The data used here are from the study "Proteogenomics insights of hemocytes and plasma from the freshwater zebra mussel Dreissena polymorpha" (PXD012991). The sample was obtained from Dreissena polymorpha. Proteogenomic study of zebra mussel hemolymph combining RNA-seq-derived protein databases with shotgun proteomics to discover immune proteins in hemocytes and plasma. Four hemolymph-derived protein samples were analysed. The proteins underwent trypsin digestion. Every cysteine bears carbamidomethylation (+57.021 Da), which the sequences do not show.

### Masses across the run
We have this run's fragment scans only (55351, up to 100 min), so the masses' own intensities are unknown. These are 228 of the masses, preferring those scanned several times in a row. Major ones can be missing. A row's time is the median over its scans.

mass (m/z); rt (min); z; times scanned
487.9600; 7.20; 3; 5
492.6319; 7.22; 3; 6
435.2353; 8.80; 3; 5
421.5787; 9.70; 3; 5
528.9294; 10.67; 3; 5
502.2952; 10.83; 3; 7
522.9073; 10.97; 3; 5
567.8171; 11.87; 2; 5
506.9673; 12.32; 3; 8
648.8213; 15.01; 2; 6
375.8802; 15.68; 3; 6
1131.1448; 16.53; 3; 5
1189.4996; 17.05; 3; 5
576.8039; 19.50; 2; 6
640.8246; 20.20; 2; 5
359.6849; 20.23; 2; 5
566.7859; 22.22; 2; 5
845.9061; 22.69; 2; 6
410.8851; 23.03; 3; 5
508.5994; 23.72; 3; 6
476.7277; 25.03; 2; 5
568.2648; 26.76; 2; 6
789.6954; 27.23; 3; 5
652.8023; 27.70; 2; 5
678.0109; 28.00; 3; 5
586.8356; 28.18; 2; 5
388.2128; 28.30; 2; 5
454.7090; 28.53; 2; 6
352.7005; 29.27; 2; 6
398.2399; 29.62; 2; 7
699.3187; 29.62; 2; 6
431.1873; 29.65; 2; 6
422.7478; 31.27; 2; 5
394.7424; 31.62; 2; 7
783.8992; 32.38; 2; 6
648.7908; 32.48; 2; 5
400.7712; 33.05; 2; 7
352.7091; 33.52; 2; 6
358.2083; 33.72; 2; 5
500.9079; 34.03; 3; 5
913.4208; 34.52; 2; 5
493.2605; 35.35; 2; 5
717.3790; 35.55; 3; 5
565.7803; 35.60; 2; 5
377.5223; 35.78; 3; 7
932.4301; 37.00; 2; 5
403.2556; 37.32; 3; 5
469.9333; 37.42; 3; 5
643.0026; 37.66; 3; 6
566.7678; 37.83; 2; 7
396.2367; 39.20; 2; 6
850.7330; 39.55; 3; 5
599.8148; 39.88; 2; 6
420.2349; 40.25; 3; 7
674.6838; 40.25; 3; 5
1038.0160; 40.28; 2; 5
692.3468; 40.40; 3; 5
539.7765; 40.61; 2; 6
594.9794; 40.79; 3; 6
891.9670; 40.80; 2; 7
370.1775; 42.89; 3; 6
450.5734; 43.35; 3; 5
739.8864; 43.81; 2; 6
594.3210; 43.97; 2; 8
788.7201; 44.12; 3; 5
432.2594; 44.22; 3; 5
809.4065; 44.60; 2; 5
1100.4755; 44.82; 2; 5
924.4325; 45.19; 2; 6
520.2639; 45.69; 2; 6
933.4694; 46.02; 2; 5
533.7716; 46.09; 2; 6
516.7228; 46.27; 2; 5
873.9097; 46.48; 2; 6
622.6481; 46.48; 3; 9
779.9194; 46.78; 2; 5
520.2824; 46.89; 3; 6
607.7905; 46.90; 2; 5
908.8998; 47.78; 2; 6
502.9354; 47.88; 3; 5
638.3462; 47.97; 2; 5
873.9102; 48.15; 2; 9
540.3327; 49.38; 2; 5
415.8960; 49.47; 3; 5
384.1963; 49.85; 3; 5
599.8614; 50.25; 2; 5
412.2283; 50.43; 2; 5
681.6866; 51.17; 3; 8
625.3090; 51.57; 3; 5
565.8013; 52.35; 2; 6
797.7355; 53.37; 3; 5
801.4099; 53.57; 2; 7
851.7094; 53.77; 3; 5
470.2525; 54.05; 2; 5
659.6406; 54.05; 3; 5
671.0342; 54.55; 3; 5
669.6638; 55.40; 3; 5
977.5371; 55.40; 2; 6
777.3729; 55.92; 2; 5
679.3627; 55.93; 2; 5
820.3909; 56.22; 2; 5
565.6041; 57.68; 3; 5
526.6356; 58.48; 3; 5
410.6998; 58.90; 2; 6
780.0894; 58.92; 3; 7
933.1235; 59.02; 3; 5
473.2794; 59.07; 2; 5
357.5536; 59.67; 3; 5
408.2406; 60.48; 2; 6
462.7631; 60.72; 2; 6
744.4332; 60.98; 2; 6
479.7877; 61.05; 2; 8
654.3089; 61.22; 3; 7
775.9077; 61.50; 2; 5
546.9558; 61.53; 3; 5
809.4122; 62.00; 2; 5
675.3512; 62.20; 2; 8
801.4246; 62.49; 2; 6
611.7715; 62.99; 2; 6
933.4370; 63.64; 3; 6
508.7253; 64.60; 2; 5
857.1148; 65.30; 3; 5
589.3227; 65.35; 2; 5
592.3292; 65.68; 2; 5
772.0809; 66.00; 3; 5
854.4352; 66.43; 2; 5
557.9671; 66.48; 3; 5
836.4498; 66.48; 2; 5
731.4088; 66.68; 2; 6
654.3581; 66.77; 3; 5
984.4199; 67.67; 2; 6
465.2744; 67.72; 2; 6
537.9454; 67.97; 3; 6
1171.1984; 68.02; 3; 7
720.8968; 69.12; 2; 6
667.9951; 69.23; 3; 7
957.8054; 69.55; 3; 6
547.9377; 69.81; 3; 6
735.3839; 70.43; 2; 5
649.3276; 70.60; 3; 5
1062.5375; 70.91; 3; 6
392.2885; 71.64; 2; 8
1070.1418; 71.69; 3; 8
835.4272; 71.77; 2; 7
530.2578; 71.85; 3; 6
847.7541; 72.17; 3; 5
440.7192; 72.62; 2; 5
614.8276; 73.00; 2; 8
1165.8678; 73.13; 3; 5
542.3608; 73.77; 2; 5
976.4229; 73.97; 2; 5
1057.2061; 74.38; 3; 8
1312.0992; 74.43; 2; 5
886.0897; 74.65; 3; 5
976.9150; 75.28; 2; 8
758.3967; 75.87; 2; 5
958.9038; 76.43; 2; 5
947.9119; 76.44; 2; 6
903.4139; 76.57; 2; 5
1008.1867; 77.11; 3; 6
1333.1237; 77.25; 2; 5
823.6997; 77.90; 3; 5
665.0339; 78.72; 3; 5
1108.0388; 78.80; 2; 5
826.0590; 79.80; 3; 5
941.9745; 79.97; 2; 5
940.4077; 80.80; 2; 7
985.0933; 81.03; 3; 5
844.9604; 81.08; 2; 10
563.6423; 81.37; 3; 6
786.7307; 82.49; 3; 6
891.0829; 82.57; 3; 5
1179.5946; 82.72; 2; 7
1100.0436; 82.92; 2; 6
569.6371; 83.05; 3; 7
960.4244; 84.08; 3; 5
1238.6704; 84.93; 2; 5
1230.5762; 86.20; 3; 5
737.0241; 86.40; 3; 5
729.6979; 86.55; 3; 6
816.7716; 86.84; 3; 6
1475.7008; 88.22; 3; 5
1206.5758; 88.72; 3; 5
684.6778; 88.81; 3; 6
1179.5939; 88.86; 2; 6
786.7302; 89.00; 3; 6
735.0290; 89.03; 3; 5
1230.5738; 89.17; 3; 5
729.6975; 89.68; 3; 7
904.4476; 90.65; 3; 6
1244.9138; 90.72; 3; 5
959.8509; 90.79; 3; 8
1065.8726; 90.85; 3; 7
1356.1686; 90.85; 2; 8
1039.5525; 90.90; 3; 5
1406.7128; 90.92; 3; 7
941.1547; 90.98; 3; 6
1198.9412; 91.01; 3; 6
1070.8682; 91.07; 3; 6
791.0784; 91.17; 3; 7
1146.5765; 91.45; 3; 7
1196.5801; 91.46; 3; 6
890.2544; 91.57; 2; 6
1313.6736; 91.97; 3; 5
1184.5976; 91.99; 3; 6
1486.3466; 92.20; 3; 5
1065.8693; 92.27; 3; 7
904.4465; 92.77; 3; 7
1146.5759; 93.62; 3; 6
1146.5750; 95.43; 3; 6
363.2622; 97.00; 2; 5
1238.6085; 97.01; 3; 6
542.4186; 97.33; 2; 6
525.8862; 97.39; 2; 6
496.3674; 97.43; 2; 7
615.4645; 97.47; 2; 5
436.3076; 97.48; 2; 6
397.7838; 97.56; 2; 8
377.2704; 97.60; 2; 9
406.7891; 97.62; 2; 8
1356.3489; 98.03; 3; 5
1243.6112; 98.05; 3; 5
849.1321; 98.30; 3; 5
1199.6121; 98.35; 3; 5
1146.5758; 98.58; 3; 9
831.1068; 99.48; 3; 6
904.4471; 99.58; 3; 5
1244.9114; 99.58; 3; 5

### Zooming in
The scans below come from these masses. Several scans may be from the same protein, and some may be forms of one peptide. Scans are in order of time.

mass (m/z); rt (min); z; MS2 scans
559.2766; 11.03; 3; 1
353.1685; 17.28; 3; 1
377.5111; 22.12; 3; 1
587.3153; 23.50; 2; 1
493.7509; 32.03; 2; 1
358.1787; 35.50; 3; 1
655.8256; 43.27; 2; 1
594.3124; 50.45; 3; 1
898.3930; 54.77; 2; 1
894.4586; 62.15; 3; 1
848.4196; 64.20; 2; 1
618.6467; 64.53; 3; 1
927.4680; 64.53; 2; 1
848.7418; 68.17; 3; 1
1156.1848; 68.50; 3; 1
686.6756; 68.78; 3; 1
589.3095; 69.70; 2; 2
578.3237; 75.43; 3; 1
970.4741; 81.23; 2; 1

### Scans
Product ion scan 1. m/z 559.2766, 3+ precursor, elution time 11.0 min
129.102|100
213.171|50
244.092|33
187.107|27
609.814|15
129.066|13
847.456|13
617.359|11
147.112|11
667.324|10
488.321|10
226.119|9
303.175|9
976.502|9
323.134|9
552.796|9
Leading candidate: AGDVDNKETEEGGVKK
Confidence: 0.99
Assigned peaks:
129.102  y1-H2O
244.092  b3
609.814  y11²⁺
129.066  b2
847.456  y8
617.359  y6
147.112  y1
667.324  y12²⁺
488.321  y5
976.502  y9
552.796  y10²⁺

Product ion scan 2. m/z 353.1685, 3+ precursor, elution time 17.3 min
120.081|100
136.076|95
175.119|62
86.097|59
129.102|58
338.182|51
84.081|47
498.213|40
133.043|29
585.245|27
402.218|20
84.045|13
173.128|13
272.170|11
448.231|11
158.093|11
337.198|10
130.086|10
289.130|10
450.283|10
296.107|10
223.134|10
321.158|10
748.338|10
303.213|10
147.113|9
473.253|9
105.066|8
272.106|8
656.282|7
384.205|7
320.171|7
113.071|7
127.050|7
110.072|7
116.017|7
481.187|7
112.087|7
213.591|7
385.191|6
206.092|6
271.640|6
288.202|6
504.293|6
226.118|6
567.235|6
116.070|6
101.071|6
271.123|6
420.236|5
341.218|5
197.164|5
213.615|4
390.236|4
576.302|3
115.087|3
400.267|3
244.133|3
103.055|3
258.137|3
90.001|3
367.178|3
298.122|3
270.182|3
Leading candidate: no confident match

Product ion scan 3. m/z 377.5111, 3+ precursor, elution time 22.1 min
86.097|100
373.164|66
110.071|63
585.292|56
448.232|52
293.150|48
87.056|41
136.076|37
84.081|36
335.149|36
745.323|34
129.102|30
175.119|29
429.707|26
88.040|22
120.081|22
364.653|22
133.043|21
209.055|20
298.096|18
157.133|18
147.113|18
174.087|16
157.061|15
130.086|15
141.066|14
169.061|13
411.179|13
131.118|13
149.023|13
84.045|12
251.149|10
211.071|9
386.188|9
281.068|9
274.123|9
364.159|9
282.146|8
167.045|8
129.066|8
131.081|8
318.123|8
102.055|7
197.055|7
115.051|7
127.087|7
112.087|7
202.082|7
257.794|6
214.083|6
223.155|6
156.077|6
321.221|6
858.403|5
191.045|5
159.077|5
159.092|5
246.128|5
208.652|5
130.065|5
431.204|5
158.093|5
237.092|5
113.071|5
Leading candidate: NSALCHICR
Confidence: 0.99
Assigned peaks:
86.097  immonium L/I
373.164  y5²⁺
110.071  immonium H
585.292  y4
448.232  y3
293.150  y4²⁺
87.056  a1
335.149  y2
745.323  y5
175.119  y1
429.707  y6²⁺
364.653  y5-NH3²⁺
133.043  immonium C(cam)
298.096  int(CH)
174.087  a2
141.066  int(SA-H2O)
411.179  int(LCH)
251.149  int(HI)
274.123  int(LC)
131.081  int(SA-CO)
318.123  y2-NH3
112.087  immonium R-NH3
202.082  b2
223.155  int(HI-CO)
858.403  y6
159.077  int(SA)
246.128  int(LC-CO)
431.204  y3-NH3
158.093  y1-NH3

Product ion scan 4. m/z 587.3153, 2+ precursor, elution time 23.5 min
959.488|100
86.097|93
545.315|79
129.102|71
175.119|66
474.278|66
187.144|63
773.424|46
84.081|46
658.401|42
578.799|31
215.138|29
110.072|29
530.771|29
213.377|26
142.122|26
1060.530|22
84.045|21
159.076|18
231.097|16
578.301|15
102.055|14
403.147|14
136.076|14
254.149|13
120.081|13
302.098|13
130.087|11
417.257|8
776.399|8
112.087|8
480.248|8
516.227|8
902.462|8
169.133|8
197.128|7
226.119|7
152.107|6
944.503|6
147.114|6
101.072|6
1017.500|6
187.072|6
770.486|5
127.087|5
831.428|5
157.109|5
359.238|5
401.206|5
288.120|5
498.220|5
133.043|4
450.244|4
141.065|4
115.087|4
Leading candidate: LTGEDLAGGGKR
Confidence: 0.99
Assigned peaks:
959.488  y10
86.097  immonium L/I
545.315  y6
175.119  y1
474.278  y5
187.144  a2
773.424  y8
84.081  immonium K-NH3
658.401  y7
578.799  precursor-NH3²⁺
215.138  b2
530.771  y11²⁺
1060.530  y11
84.045  immonium E-H2O
159.076  int(TG)
578.301  precursor-H2O²⁺
102.055  immonium E
403.147  int(TGED)
254.149  b3-H2O
302.098  int(GED)
417.257  y4
112.087  immonium R-NH3
480.248  y10²⁺
516.227  b5
902.462  y9
197.128  b2-H2O
187.072  int(GE)
157.109  y1-H2O
401.206  b4
288.120  int(TGE)
498.220  b5-H2O
141.065  int(TG-H2O)

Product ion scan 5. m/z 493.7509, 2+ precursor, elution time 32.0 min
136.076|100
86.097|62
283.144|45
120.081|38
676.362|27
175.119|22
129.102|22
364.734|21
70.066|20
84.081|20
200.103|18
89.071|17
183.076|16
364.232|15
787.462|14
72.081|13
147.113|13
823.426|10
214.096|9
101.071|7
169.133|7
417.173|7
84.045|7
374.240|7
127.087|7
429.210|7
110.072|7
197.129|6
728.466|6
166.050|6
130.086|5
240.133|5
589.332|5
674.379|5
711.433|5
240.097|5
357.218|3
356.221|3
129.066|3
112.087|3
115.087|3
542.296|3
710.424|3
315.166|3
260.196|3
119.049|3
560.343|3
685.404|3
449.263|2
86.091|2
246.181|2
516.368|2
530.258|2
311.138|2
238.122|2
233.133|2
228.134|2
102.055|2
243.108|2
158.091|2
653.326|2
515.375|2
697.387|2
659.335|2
Leading candidate: YFSSQNLK
Confidence: 0.99
Assigned peaks:
136.076  immonium Y
86.097  immonium L/I
283.144  a2
120.081  immonium F
676.362  y6
129.102  y1-H2O
84.081  immonium K-NH3
147.113  y1
823.426  y7
101.071  immonium Q
417.173  int(SSQN)
84.045  immonium Q-NH3
374.240  y3
130.086  y1-NH3
589.332  y5
357.218  y3-NH3
260.196  y2
311.138  b2
228.134  int(NL)
243.108  int(QN)
659.335  y6-NH3

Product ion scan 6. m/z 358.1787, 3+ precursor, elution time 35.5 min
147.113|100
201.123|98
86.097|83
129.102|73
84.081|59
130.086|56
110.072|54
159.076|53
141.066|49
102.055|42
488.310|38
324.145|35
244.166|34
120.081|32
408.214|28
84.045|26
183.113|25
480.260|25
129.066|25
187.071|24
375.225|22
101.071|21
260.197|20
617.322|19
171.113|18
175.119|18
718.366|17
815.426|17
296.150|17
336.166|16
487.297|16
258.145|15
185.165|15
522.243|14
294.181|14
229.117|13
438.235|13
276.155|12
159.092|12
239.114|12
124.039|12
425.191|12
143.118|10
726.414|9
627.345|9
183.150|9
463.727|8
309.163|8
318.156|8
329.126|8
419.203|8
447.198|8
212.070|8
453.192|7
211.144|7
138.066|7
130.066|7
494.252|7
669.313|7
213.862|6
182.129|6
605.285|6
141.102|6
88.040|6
Leading candidate: AGEPTHWFK
Confidence: 0.99
Assigned peaks:
147.113  y1
129.102  y1-H2O
84.081  immonium K-NH3
130.086  y1-NH3
110.072  immonium H
102.055  immonium E
120.081  immonium F
408.214  y6²⁺
84.045  immonium E-H2O
480.260  y3
129.066  b2
101.071  a2
617.322  y4
718.366  y5
815.426  y6
336.166  int(PTH)
522.243  int(PTHW)
294.181  y2
159.092  immonium W
425.191  int(THW)
463.727  y7-H2O²⁺
309.163  y4²⁺
318.156  int(PTH-H2O)
669.313  int(PTHWF)

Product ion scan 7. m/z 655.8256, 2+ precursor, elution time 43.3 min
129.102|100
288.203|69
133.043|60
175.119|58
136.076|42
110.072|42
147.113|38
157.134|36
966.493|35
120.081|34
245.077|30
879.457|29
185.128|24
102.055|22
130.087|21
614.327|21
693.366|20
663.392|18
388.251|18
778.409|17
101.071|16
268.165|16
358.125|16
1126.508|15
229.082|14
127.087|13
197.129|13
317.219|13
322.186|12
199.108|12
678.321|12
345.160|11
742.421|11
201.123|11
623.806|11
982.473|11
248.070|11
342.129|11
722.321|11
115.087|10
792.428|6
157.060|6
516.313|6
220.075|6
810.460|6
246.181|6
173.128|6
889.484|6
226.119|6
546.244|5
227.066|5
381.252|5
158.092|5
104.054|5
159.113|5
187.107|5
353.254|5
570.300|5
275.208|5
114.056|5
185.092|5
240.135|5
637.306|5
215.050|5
Leading candidate: LACSTDFQAAVK
Confidence: 0.99
Assigned peaks:
129.102  y1-H2O
133.043  immonium C(cam)
147.113  y1
157.134  a2
966.493  y9
120.081  immonium F
879.457  y8
185.128  b2
130.087  y1-NH3
663.392  y6
388.251  y4
778.409  y7
101.071  immonium Q
1126.508  y10
317.219  y3
345.160  b3
516.313  y5
246.181  y2

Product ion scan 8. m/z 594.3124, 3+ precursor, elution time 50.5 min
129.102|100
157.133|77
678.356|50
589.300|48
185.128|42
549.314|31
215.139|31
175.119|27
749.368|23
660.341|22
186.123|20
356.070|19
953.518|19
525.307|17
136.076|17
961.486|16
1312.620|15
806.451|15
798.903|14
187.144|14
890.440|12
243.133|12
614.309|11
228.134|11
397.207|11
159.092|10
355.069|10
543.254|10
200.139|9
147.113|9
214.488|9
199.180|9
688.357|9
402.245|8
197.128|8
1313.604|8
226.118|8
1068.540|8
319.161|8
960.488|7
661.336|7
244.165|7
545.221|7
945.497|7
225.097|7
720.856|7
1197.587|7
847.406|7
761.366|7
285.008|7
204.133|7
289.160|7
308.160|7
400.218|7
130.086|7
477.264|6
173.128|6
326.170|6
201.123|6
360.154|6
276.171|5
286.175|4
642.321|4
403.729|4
Leading candidate: AIVGKDEDFKEFINR
Confidence: 0.99
Assigned peaks:
157.133  a2
678.356  y5
185.128  b2
549.314  y4
175.119  y1
749.368  y12²⁺
660.341  y5-H2O
186.123  int(GK)
953.518  y7
1312.620  y10
806.451  y6
798.903  y13²⁺
228.134  int(IN)
200.139  int(IN-CO)
402.245  y3
1068.540  y8
661.336  y5-NH3
720.856  y11²⁺
1197.587  y9
289.160  y2
400.218  int(VGKD)
477.264  y7²⁺
276.171  int(FK)
403.729  y6²⁺

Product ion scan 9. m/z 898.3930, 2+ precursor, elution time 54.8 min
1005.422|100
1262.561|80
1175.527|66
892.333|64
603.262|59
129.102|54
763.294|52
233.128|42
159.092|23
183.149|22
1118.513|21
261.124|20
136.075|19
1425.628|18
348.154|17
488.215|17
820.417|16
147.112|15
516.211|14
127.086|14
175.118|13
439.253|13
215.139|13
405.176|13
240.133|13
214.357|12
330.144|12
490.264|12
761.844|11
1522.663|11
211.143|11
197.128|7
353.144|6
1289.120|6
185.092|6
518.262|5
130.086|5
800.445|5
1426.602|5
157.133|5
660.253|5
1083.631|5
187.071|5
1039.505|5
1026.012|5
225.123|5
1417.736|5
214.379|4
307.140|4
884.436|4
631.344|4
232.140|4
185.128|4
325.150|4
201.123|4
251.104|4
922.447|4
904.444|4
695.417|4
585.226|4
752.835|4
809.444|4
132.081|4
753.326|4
Leading candidate: EGSPYSGILECPCNGR
Confidence: 0.99
Assigned peaks:
1005.422  y8
1262.561  y11
1175.527  y10
892.333  y7
603.262  y5
763.294  y6
233.128  int(PY-CO)
1118.513  y9
261.124  int(PY)
136.075  immonium Y
1425.628  y12
348.154  int(SPY)
516.211  b5-H2O
175.118  y1
405.176  int(GSPY)
330.144  int(SPY-H2O)
761.844  y13²⁺
1522.663  y13
353.144  b4-H2O
185.092  int(SP)
518.262  int(PYSGI)
660.253  b7-H2O
187.071  b2
631.344  int(PYSGIL)
232.140  y2
251.104  int(YS)
904.444  b9
752.835  y13-H2O²⁺
753.326  y13-NH3²⁺

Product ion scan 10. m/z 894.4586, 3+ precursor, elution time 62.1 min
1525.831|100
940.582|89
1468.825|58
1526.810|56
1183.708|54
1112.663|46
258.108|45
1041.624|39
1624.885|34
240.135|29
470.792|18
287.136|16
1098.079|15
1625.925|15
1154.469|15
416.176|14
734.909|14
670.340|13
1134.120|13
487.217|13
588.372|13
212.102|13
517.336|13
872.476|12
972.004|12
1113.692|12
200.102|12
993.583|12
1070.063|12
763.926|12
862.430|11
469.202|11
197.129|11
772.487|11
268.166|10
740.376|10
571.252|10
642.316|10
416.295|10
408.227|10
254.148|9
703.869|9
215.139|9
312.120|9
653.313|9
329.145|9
Leading candidate: SAQEAGPVSTEVGPGMAATPAALALKEK
Confidence: 0.90
Assigned peaks:
1525.831  y16
940.582  y9
1468.825  y15
1183.708  y12
1112.663  y11
258.108  int(QE)
1041.624  y10
1624.885  y17
240.135  int(PAA)
470.792  y9²⁺
287.136  b3
1098.079  y23²⁺
416.176  b4
734.909  y15²⁺
487.217  b5
588.372  y5
212.102  int(GPG)
517.336  y4
200.102  int(AQ)
469.202  b5-H2O
197.129  int(PV)
772.487  y7
254.148  int(GPV)
329.145  int(AQE)

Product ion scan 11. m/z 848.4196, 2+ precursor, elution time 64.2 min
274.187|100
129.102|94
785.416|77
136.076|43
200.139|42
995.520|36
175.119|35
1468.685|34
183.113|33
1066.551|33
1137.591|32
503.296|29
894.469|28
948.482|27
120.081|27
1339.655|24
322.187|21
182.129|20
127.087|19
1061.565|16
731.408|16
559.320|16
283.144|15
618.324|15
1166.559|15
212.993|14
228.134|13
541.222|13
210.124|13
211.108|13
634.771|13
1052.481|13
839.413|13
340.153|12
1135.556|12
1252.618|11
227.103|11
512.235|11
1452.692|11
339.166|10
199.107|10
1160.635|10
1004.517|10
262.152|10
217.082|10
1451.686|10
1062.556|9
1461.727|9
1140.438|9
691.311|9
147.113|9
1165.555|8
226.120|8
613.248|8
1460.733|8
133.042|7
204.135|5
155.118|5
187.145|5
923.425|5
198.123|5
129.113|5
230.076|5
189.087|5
Leading candidate: QVESDAATYLDQISR
Confidence: 0.90
Assigned peaks:
136.076  immonium Y
200.139  a2
995.520  y8
175.119  y1
1468.685  y13
1066.551  y9
1137.591  y10
503.296  y4
894.469  y7
1339.655  y12
731.408  y6
618.324  y5
228.134  b2
541.222  b5-H2O
210.124  b2-H2O
211.108  b2-NH3
839.413  precursor-H2O²⁺
340.153  b3-NH3
1252.618  y11
1452.692  y13-NH3 isotope
339.166  b3-H2O
262.152  y2
217.082  int(ES)
1451.686  y13-NH3
613.248  b6-NH3
129.113  immonium R
189.087  int(ES-CO)
Another precursor seems to contribute: IKDNYFYHGQDVLYPEIGDVR [z=3] - y2 274.187, y5 559.320, y7 785.416, y8 948.482, y9 1061.565, y10 1160.635, y13 1460.733

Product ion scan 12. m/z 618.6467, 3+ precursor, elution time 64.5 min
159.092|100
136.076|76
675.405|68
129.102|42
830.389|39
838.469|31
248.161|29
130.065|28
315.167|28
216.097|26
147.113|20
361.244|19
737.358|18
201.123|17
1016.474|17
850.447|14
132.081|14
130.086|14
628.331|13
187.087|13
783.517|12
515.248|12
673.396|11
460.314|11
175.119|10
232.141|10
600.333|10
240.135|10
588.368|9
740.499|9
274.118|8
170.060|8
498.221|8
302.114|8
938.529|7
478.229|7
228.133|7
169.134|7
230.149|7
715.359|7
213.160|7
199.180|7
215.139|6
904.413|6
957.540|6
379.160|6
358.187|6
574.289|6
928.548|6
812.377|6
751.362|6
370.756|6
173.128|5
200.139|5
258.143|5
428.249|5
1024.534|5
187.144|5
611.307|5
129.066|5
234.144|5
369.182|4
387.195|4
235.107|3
Leading candidate: KEEQLSDWYSQVITK
Confidence: 0.99
Assigned peaks:
159.092  immonium W
136.076  immonium Y
675.405  y6
129.102  y1-H2O
830.389  b7
838.469  y7
248.161  y2
315.167  int(SQV)
216.097  int(SQ)
147.113  y1
361.244  y3
201.123  int(LS)
1016.474  b8
130.086  y1-NH3
628.331  b5
515.248  b4
460.314  y4
600.333  a5
240.135  b2-H2O
588.368  y5
274.118  int(DW-CO)
498.221  b4-NH3
302.114  int(DW)
478.229  int(YSQV)
228.133  int(QV)
230.149  a2
715.359  b6
213.160  int(VI)
215.139  int(IT)
379.160  int(YSQ)
358.187  b6²⁺
812.377  b7-H2O
173.128  int(LS-CO)
200.139  int(QV-CO)
258.143  b2
428.249  int(SQVI)
1024.534  y8
187.144  int(IT-CO)
611.307  b5-NH3
369.182  b3-H2O
387.195  b3

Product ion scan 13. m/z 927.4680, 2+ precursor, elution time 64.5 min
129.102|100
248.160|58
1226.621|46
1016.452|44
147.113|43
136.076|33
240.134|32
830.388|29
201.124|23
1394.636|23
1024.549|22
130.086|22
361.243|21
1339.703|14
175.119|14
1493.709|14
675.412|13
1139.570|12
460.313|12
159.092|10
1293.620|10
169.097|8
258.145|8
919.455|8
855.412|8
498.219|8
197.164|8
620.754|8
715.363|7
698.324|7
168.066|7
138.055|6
Same neutral mass as scan 12, at another charge and at about the same time. Recurring here: that scan's b7, b8, y1, y2, y3, y4, y6 and y8.
Leading candidate: KEEQLSDWYSQVITK
Confidence: 0.99
Assigned peaks:
129.102  y1-H2O
248.160  y2
1226.621  y10
1016.452  b8
147.113  y1
136.076  immonium Y
240.134  b2-H2O
830.388  b7
201.124  int(LS)
1394.636  b11
1024.549  y8
130.086  y1-NH3
361.243  y3
1339.703  y11
1493.709  b12
675.412  y6
1139.570  y9
460.313  y4
159.092  immonium W
258.145  b2
498.219  b4-NH3
715.363  b6
698.324  b6-NH3

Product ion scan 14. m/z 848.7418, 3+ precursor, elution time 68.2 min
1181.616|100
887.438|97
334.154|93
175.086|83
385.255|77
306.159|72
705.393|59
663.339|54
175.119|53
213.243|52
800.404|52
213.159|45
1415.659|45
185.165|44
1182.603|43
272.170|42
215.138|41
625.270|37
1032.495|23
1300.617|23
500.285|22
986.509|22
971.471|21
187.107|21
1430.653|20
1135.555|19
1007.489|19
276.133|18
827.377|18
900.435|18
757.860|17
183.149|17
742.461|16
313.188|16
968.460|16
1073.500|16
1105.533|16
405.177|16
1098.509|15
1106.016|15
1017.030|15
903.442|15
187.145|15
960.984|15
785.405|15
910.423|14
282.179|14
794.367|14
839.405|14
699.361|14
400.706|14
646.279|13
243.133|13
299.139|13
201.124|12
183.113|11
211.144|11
Leading candidate: FWFQEYKVDGEQVSHYDLPR with an M+1 precursor
Confidence: 0.98
Assigned peaks:
887.438  y7
334.154  b2
385.255  y3
306.159  a2
663.339  y5
175.119  y1
800.404  y6
1415.659  y12
272.170  y2
1300.617  b10
500.285  y4
986.509  y8
187.107  int(VS)
276.133  int(FQ)
757.860  y13²⁺
183.149  int(LP-CO)
1105.533  y18²⁺
405.177  int(FQE)
903.442  y15²⁺
400.706  y6²⁺
211.144  int(LP)

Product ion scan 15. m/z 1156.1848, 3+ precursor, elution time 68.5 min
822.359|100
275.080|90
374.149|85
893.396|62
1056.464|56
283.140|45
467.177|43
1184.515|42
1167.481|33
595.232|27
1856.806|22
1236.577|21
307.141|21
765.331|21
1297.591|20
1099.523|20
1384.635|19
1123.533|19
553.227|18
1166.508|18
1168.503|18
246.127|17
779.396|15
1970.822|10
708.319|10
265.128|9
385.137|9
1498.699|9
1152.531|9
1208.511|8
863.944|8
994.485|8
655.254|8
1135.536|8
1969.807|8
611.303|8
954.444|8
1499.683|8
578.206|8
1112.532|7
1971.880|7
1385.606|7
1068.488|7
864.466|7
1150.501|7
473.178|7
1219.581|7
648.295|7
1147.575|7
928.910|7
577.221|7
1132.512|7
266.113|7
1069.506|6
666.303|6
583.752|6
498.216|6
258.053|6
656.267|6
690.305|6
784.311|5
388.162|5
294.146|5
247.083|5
Leading candidate: NCVPAPDGDLLSQQNPTCNSIQYAGGLQCCK with an M+1 precursor
Confidence: 0.95
Assigned peaks:
822.359  y7
275.080  b2
374.149  b3
893.396  y8
1056.464  y9
467.177  y3
1184.515  y10
1167.481  y10-NH3
595.232  y4
1856.806  y16
307.141  y2
765.331  y6
1297.591  y11
1384.635  y12
553.227  int(PAPDGD)
1970.822  y17
708.319  y5
385.137  int(PDGD)
1498.699  y13
1152.531  b11
611.303  int(PDGDLL)
578.206  y4-NH3
473.178  int(NPTC)
928.910  y16²⁺
577.221  y4-H2O
498.216  int(PDGDL)
258.053  b2-NH3
247.083  a2

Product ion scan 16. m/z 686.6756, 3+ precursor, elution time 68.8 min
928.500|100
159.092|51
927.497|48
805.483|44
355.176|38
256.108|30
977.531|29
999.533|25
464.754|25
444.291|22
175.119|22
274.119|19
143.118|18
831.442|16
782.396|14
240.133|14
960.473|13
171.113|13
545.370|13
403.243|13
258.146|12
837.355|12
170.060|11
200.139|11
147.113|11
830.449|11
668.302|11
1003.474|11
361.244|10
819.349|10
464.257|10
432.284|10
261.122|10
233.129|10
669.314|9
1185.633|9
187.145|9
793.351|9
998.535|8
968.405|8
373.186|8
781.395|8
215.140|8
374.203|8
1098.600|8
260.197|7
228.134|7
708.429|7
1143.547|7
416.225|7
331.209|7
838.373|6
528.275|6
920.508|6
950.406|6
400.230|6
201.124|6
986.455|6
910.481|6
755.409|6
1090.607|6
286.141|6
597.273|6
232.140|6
Leading candidate: ESKAEYEMLGDPYLATLK
Confidence: 0.98
Assigned peaks:
805.483  y7
977.531  y9
545.370  y5
403.243  y7²⁺
837.355  b7
147.113  y1
361.244  y3
819.349  b7-H2O
432.284  y4
968.405  b8
260.197  y2
708.429  y6
920.508  y8
1090.607  y10
286.141  int(LGD)
Another precursor seems to contribute: WSVAPPLCEAIK [z=2] - b2 274.119, b3 373.186, y7 830.449, y8 927.497, y9 998.535

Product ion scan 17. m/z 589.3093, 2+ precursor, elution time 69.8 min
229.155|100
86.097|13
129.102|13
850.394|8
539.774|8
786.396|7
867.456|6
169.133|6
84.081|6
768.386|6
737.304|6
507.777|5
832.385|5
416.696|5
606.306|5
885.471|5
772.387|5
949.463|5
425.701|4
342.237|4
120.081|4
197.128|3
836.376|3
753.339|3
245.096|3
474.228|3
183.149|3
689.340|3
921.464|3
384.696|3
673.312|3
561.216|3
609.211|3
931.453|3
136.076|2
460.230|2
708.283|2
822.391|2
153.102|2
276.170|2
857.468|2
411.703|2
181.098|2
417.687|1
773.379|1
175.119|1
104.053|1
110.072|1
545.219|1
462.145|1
Leading candidate: not identified

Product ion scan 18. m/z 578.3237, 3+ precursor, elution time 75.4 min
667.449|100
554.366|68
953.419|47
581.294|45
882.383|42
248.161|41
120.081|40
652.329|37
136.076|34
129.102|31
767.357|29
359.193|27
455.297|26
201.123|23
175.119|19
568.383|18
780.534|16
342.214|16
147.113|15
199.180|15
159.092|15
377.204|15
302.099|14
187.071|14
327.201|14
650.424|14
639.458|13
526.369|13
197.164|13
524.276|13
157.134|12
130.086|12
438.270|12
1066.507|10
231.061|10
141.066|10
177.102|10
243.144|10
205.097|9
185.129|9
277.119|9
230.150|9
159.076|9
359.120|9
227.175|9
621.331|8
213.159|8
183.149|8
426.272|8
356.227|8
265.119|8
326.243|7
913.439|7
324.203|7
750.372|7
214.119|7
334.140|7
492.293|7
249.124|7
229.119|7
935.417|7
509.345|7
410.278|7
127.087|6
Leading candidate: KNVLVLLADDAGFETK
Confidence: 0.99
Assigned peaks:
667.449  b6
554.366  b5
953.419  y9
581.294  y5
882.383  y8
248.161  y2
120.081  immonium F
652.329  y6
129.102  y1-H2O
767.357  y7
359.193  y3-H2O
455.297  b4
780.534  b7
342.214  b3
147.113  y1
199.180  int(LL-CO)
377.204  y3
302.099  int(ADD)
187.071  int(AD)
327.201  int(NVL)
650.424  b6-NH3
639.458  a6
526.369  a5
524.276  y4
157.134  int(LA-CO)
130.086  y1-NH3
438.270  b4-NH3
1066.507  y10
231.061  int(DD)
177.102  int(GF-CO)
243.144  b2
205.097  int(GF)
185.129  int(LA)
277.119  int(FE)
230.150  y2-H2O
159.076  int(AD-CO)
359.120  int(DDAG)
227.175  int(LL)
213.159  int(VL)
426.272  int(NVLV)
326.243  int(LVL)
324.203  b3-H2O
214.119  int(NV)
334.140  int(GFE)
249.124  int(FE-CO)
935.417  y9-H2O

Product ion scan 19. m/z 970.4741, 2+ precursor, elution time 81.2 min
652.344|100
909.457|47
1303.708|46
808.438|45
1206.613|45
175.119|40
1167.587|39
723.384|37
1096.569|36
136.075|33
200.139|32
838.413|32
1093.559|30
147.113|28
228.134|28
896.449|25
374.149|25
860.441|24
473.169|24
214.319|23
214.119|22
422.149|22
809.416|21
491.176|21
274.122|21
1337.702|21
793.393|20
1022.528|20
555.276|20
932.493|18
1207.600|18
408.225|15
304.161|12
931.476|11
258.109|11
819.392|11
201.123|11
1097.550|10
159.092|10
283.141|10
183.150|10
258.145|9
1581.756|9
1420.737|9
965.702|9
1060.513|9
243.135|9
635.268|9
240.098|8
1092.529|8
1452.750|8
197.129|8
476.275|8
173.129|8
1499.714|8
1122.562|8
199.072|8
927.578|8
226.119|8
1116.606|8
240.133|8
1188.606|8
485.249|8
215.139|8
Leading candidate: NIMEDGLASLSSAALYER
Confidence: 0.99
Assigned peaks:
175.119  y1
1167.587  y11
1096.569  y10
136.075  immonium Y
200.139  a2
228.134  b2
896.449  y8
809.416  y7
1337.702  y13
304.161  y2
1581.756  y15
1452.750  y14

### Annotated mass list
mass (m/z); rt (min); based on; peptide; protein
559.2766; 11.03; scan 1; AGDVDNKETEEGGVKK; glutamate--tRNA ligase (A0A9D4LF73)
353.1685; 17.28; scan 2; unknown; -
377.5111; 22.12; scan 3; NSALCHICR; Saposin B-type domain-containing protein (A0A9D4M8H1)
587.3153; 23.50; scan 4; LTGEDLAGGGKR; glutamate--tRNA ligase (A0A9D4LF73)
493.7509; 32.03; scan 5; YFSSQNLK; Constitutive coactivator of PPAR-gamma-like protein 1 (A0A9D4JLZ0)
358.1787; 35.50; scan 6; AGEPTHWFK; Sulfatase N-terminal domain-containing protein (A0A9D4RDG2)
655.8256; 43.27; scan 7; LACSTDFQAAVK; glutamate--tRNA ligase (A0A9D4LF73)
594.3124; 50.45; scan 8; AIVGKDEDFKEFINR; glutamate--tRNA ligase (A0A9D4LF73)
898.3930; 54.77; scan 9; EGSPYSGILECPCNGR; Uncharacterized protein (A0A9D4HWH5)
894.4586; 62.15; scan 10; SAQEAGPVSTEVGPGMAATPAALALKEK; glutamate--tRNA ligase (A0A9D4LF73)
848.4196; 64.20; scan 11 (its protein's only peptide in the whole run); QVESDAATYLDQISR; Proteasome activator complex subunit 3 (A0A9D4C8N2) (rests on one peptide)
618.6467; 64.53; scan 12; KEEQLSDWYSQVITK; glutamate--tRNA ligase (A0A9D4LF73)
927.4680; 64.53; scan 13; KEEQLSDWYSQVITK; glutamate--tRNA ligase (A0A9D4LF73)
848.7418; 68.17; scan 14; FWFQEYKVDGEQVSHYDLPR with an M+1 precursor; Uncharacterized protein (A0A9D4HWH5)
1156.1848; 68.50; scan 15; NCVPAPDGDLLSQQNPTCNSIQYAGGLQCCK with an M+1 precursor; Uncharacterized protein (A0A9D4HWH5)
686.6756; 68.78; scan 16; ESKAEYEMLGDPYLATLK; glutamate--tRNA ligase (A0A9D4LF73)
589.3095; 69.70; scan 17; unknown; -
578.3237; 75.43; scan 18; KNVLVLLADDAGFETK; Sulfatase N-terminal domain-containing protein (A0A9D4RDG2)
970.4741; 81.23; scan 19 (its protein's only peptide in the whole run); NIMEDGLASLSSAALYER; Uncharacterized protein (A0A9D4KU00) (rests on one peptide)

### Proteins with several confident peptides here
- Scans 1, 4, 7, 8, 10, 12, 13 and 16: 7 peptides of glutamate--tRNA ligase (DPMN_099583, A0A9D4LF73). These scans cover residues 88-99, 636-668, 987-1014, 1052-1063, 1094-1109 and 1119-1133 of its 1199 residues.
- Scans 6 and 18: 2 peptides of Sulfatase N-terminal domain-containing protein (DPMN_027439, A0A9D4RDG2). These scans cover residues 23-38 and 418-426 of its 518 residues.
- Scans 9, 14 and 15: 3 peptides of Uncharacterized protein (DPMN_044458, A0A9D4HWH5). These scans cover residues 259-274, 546-576 and 601-620 of its 793 residues.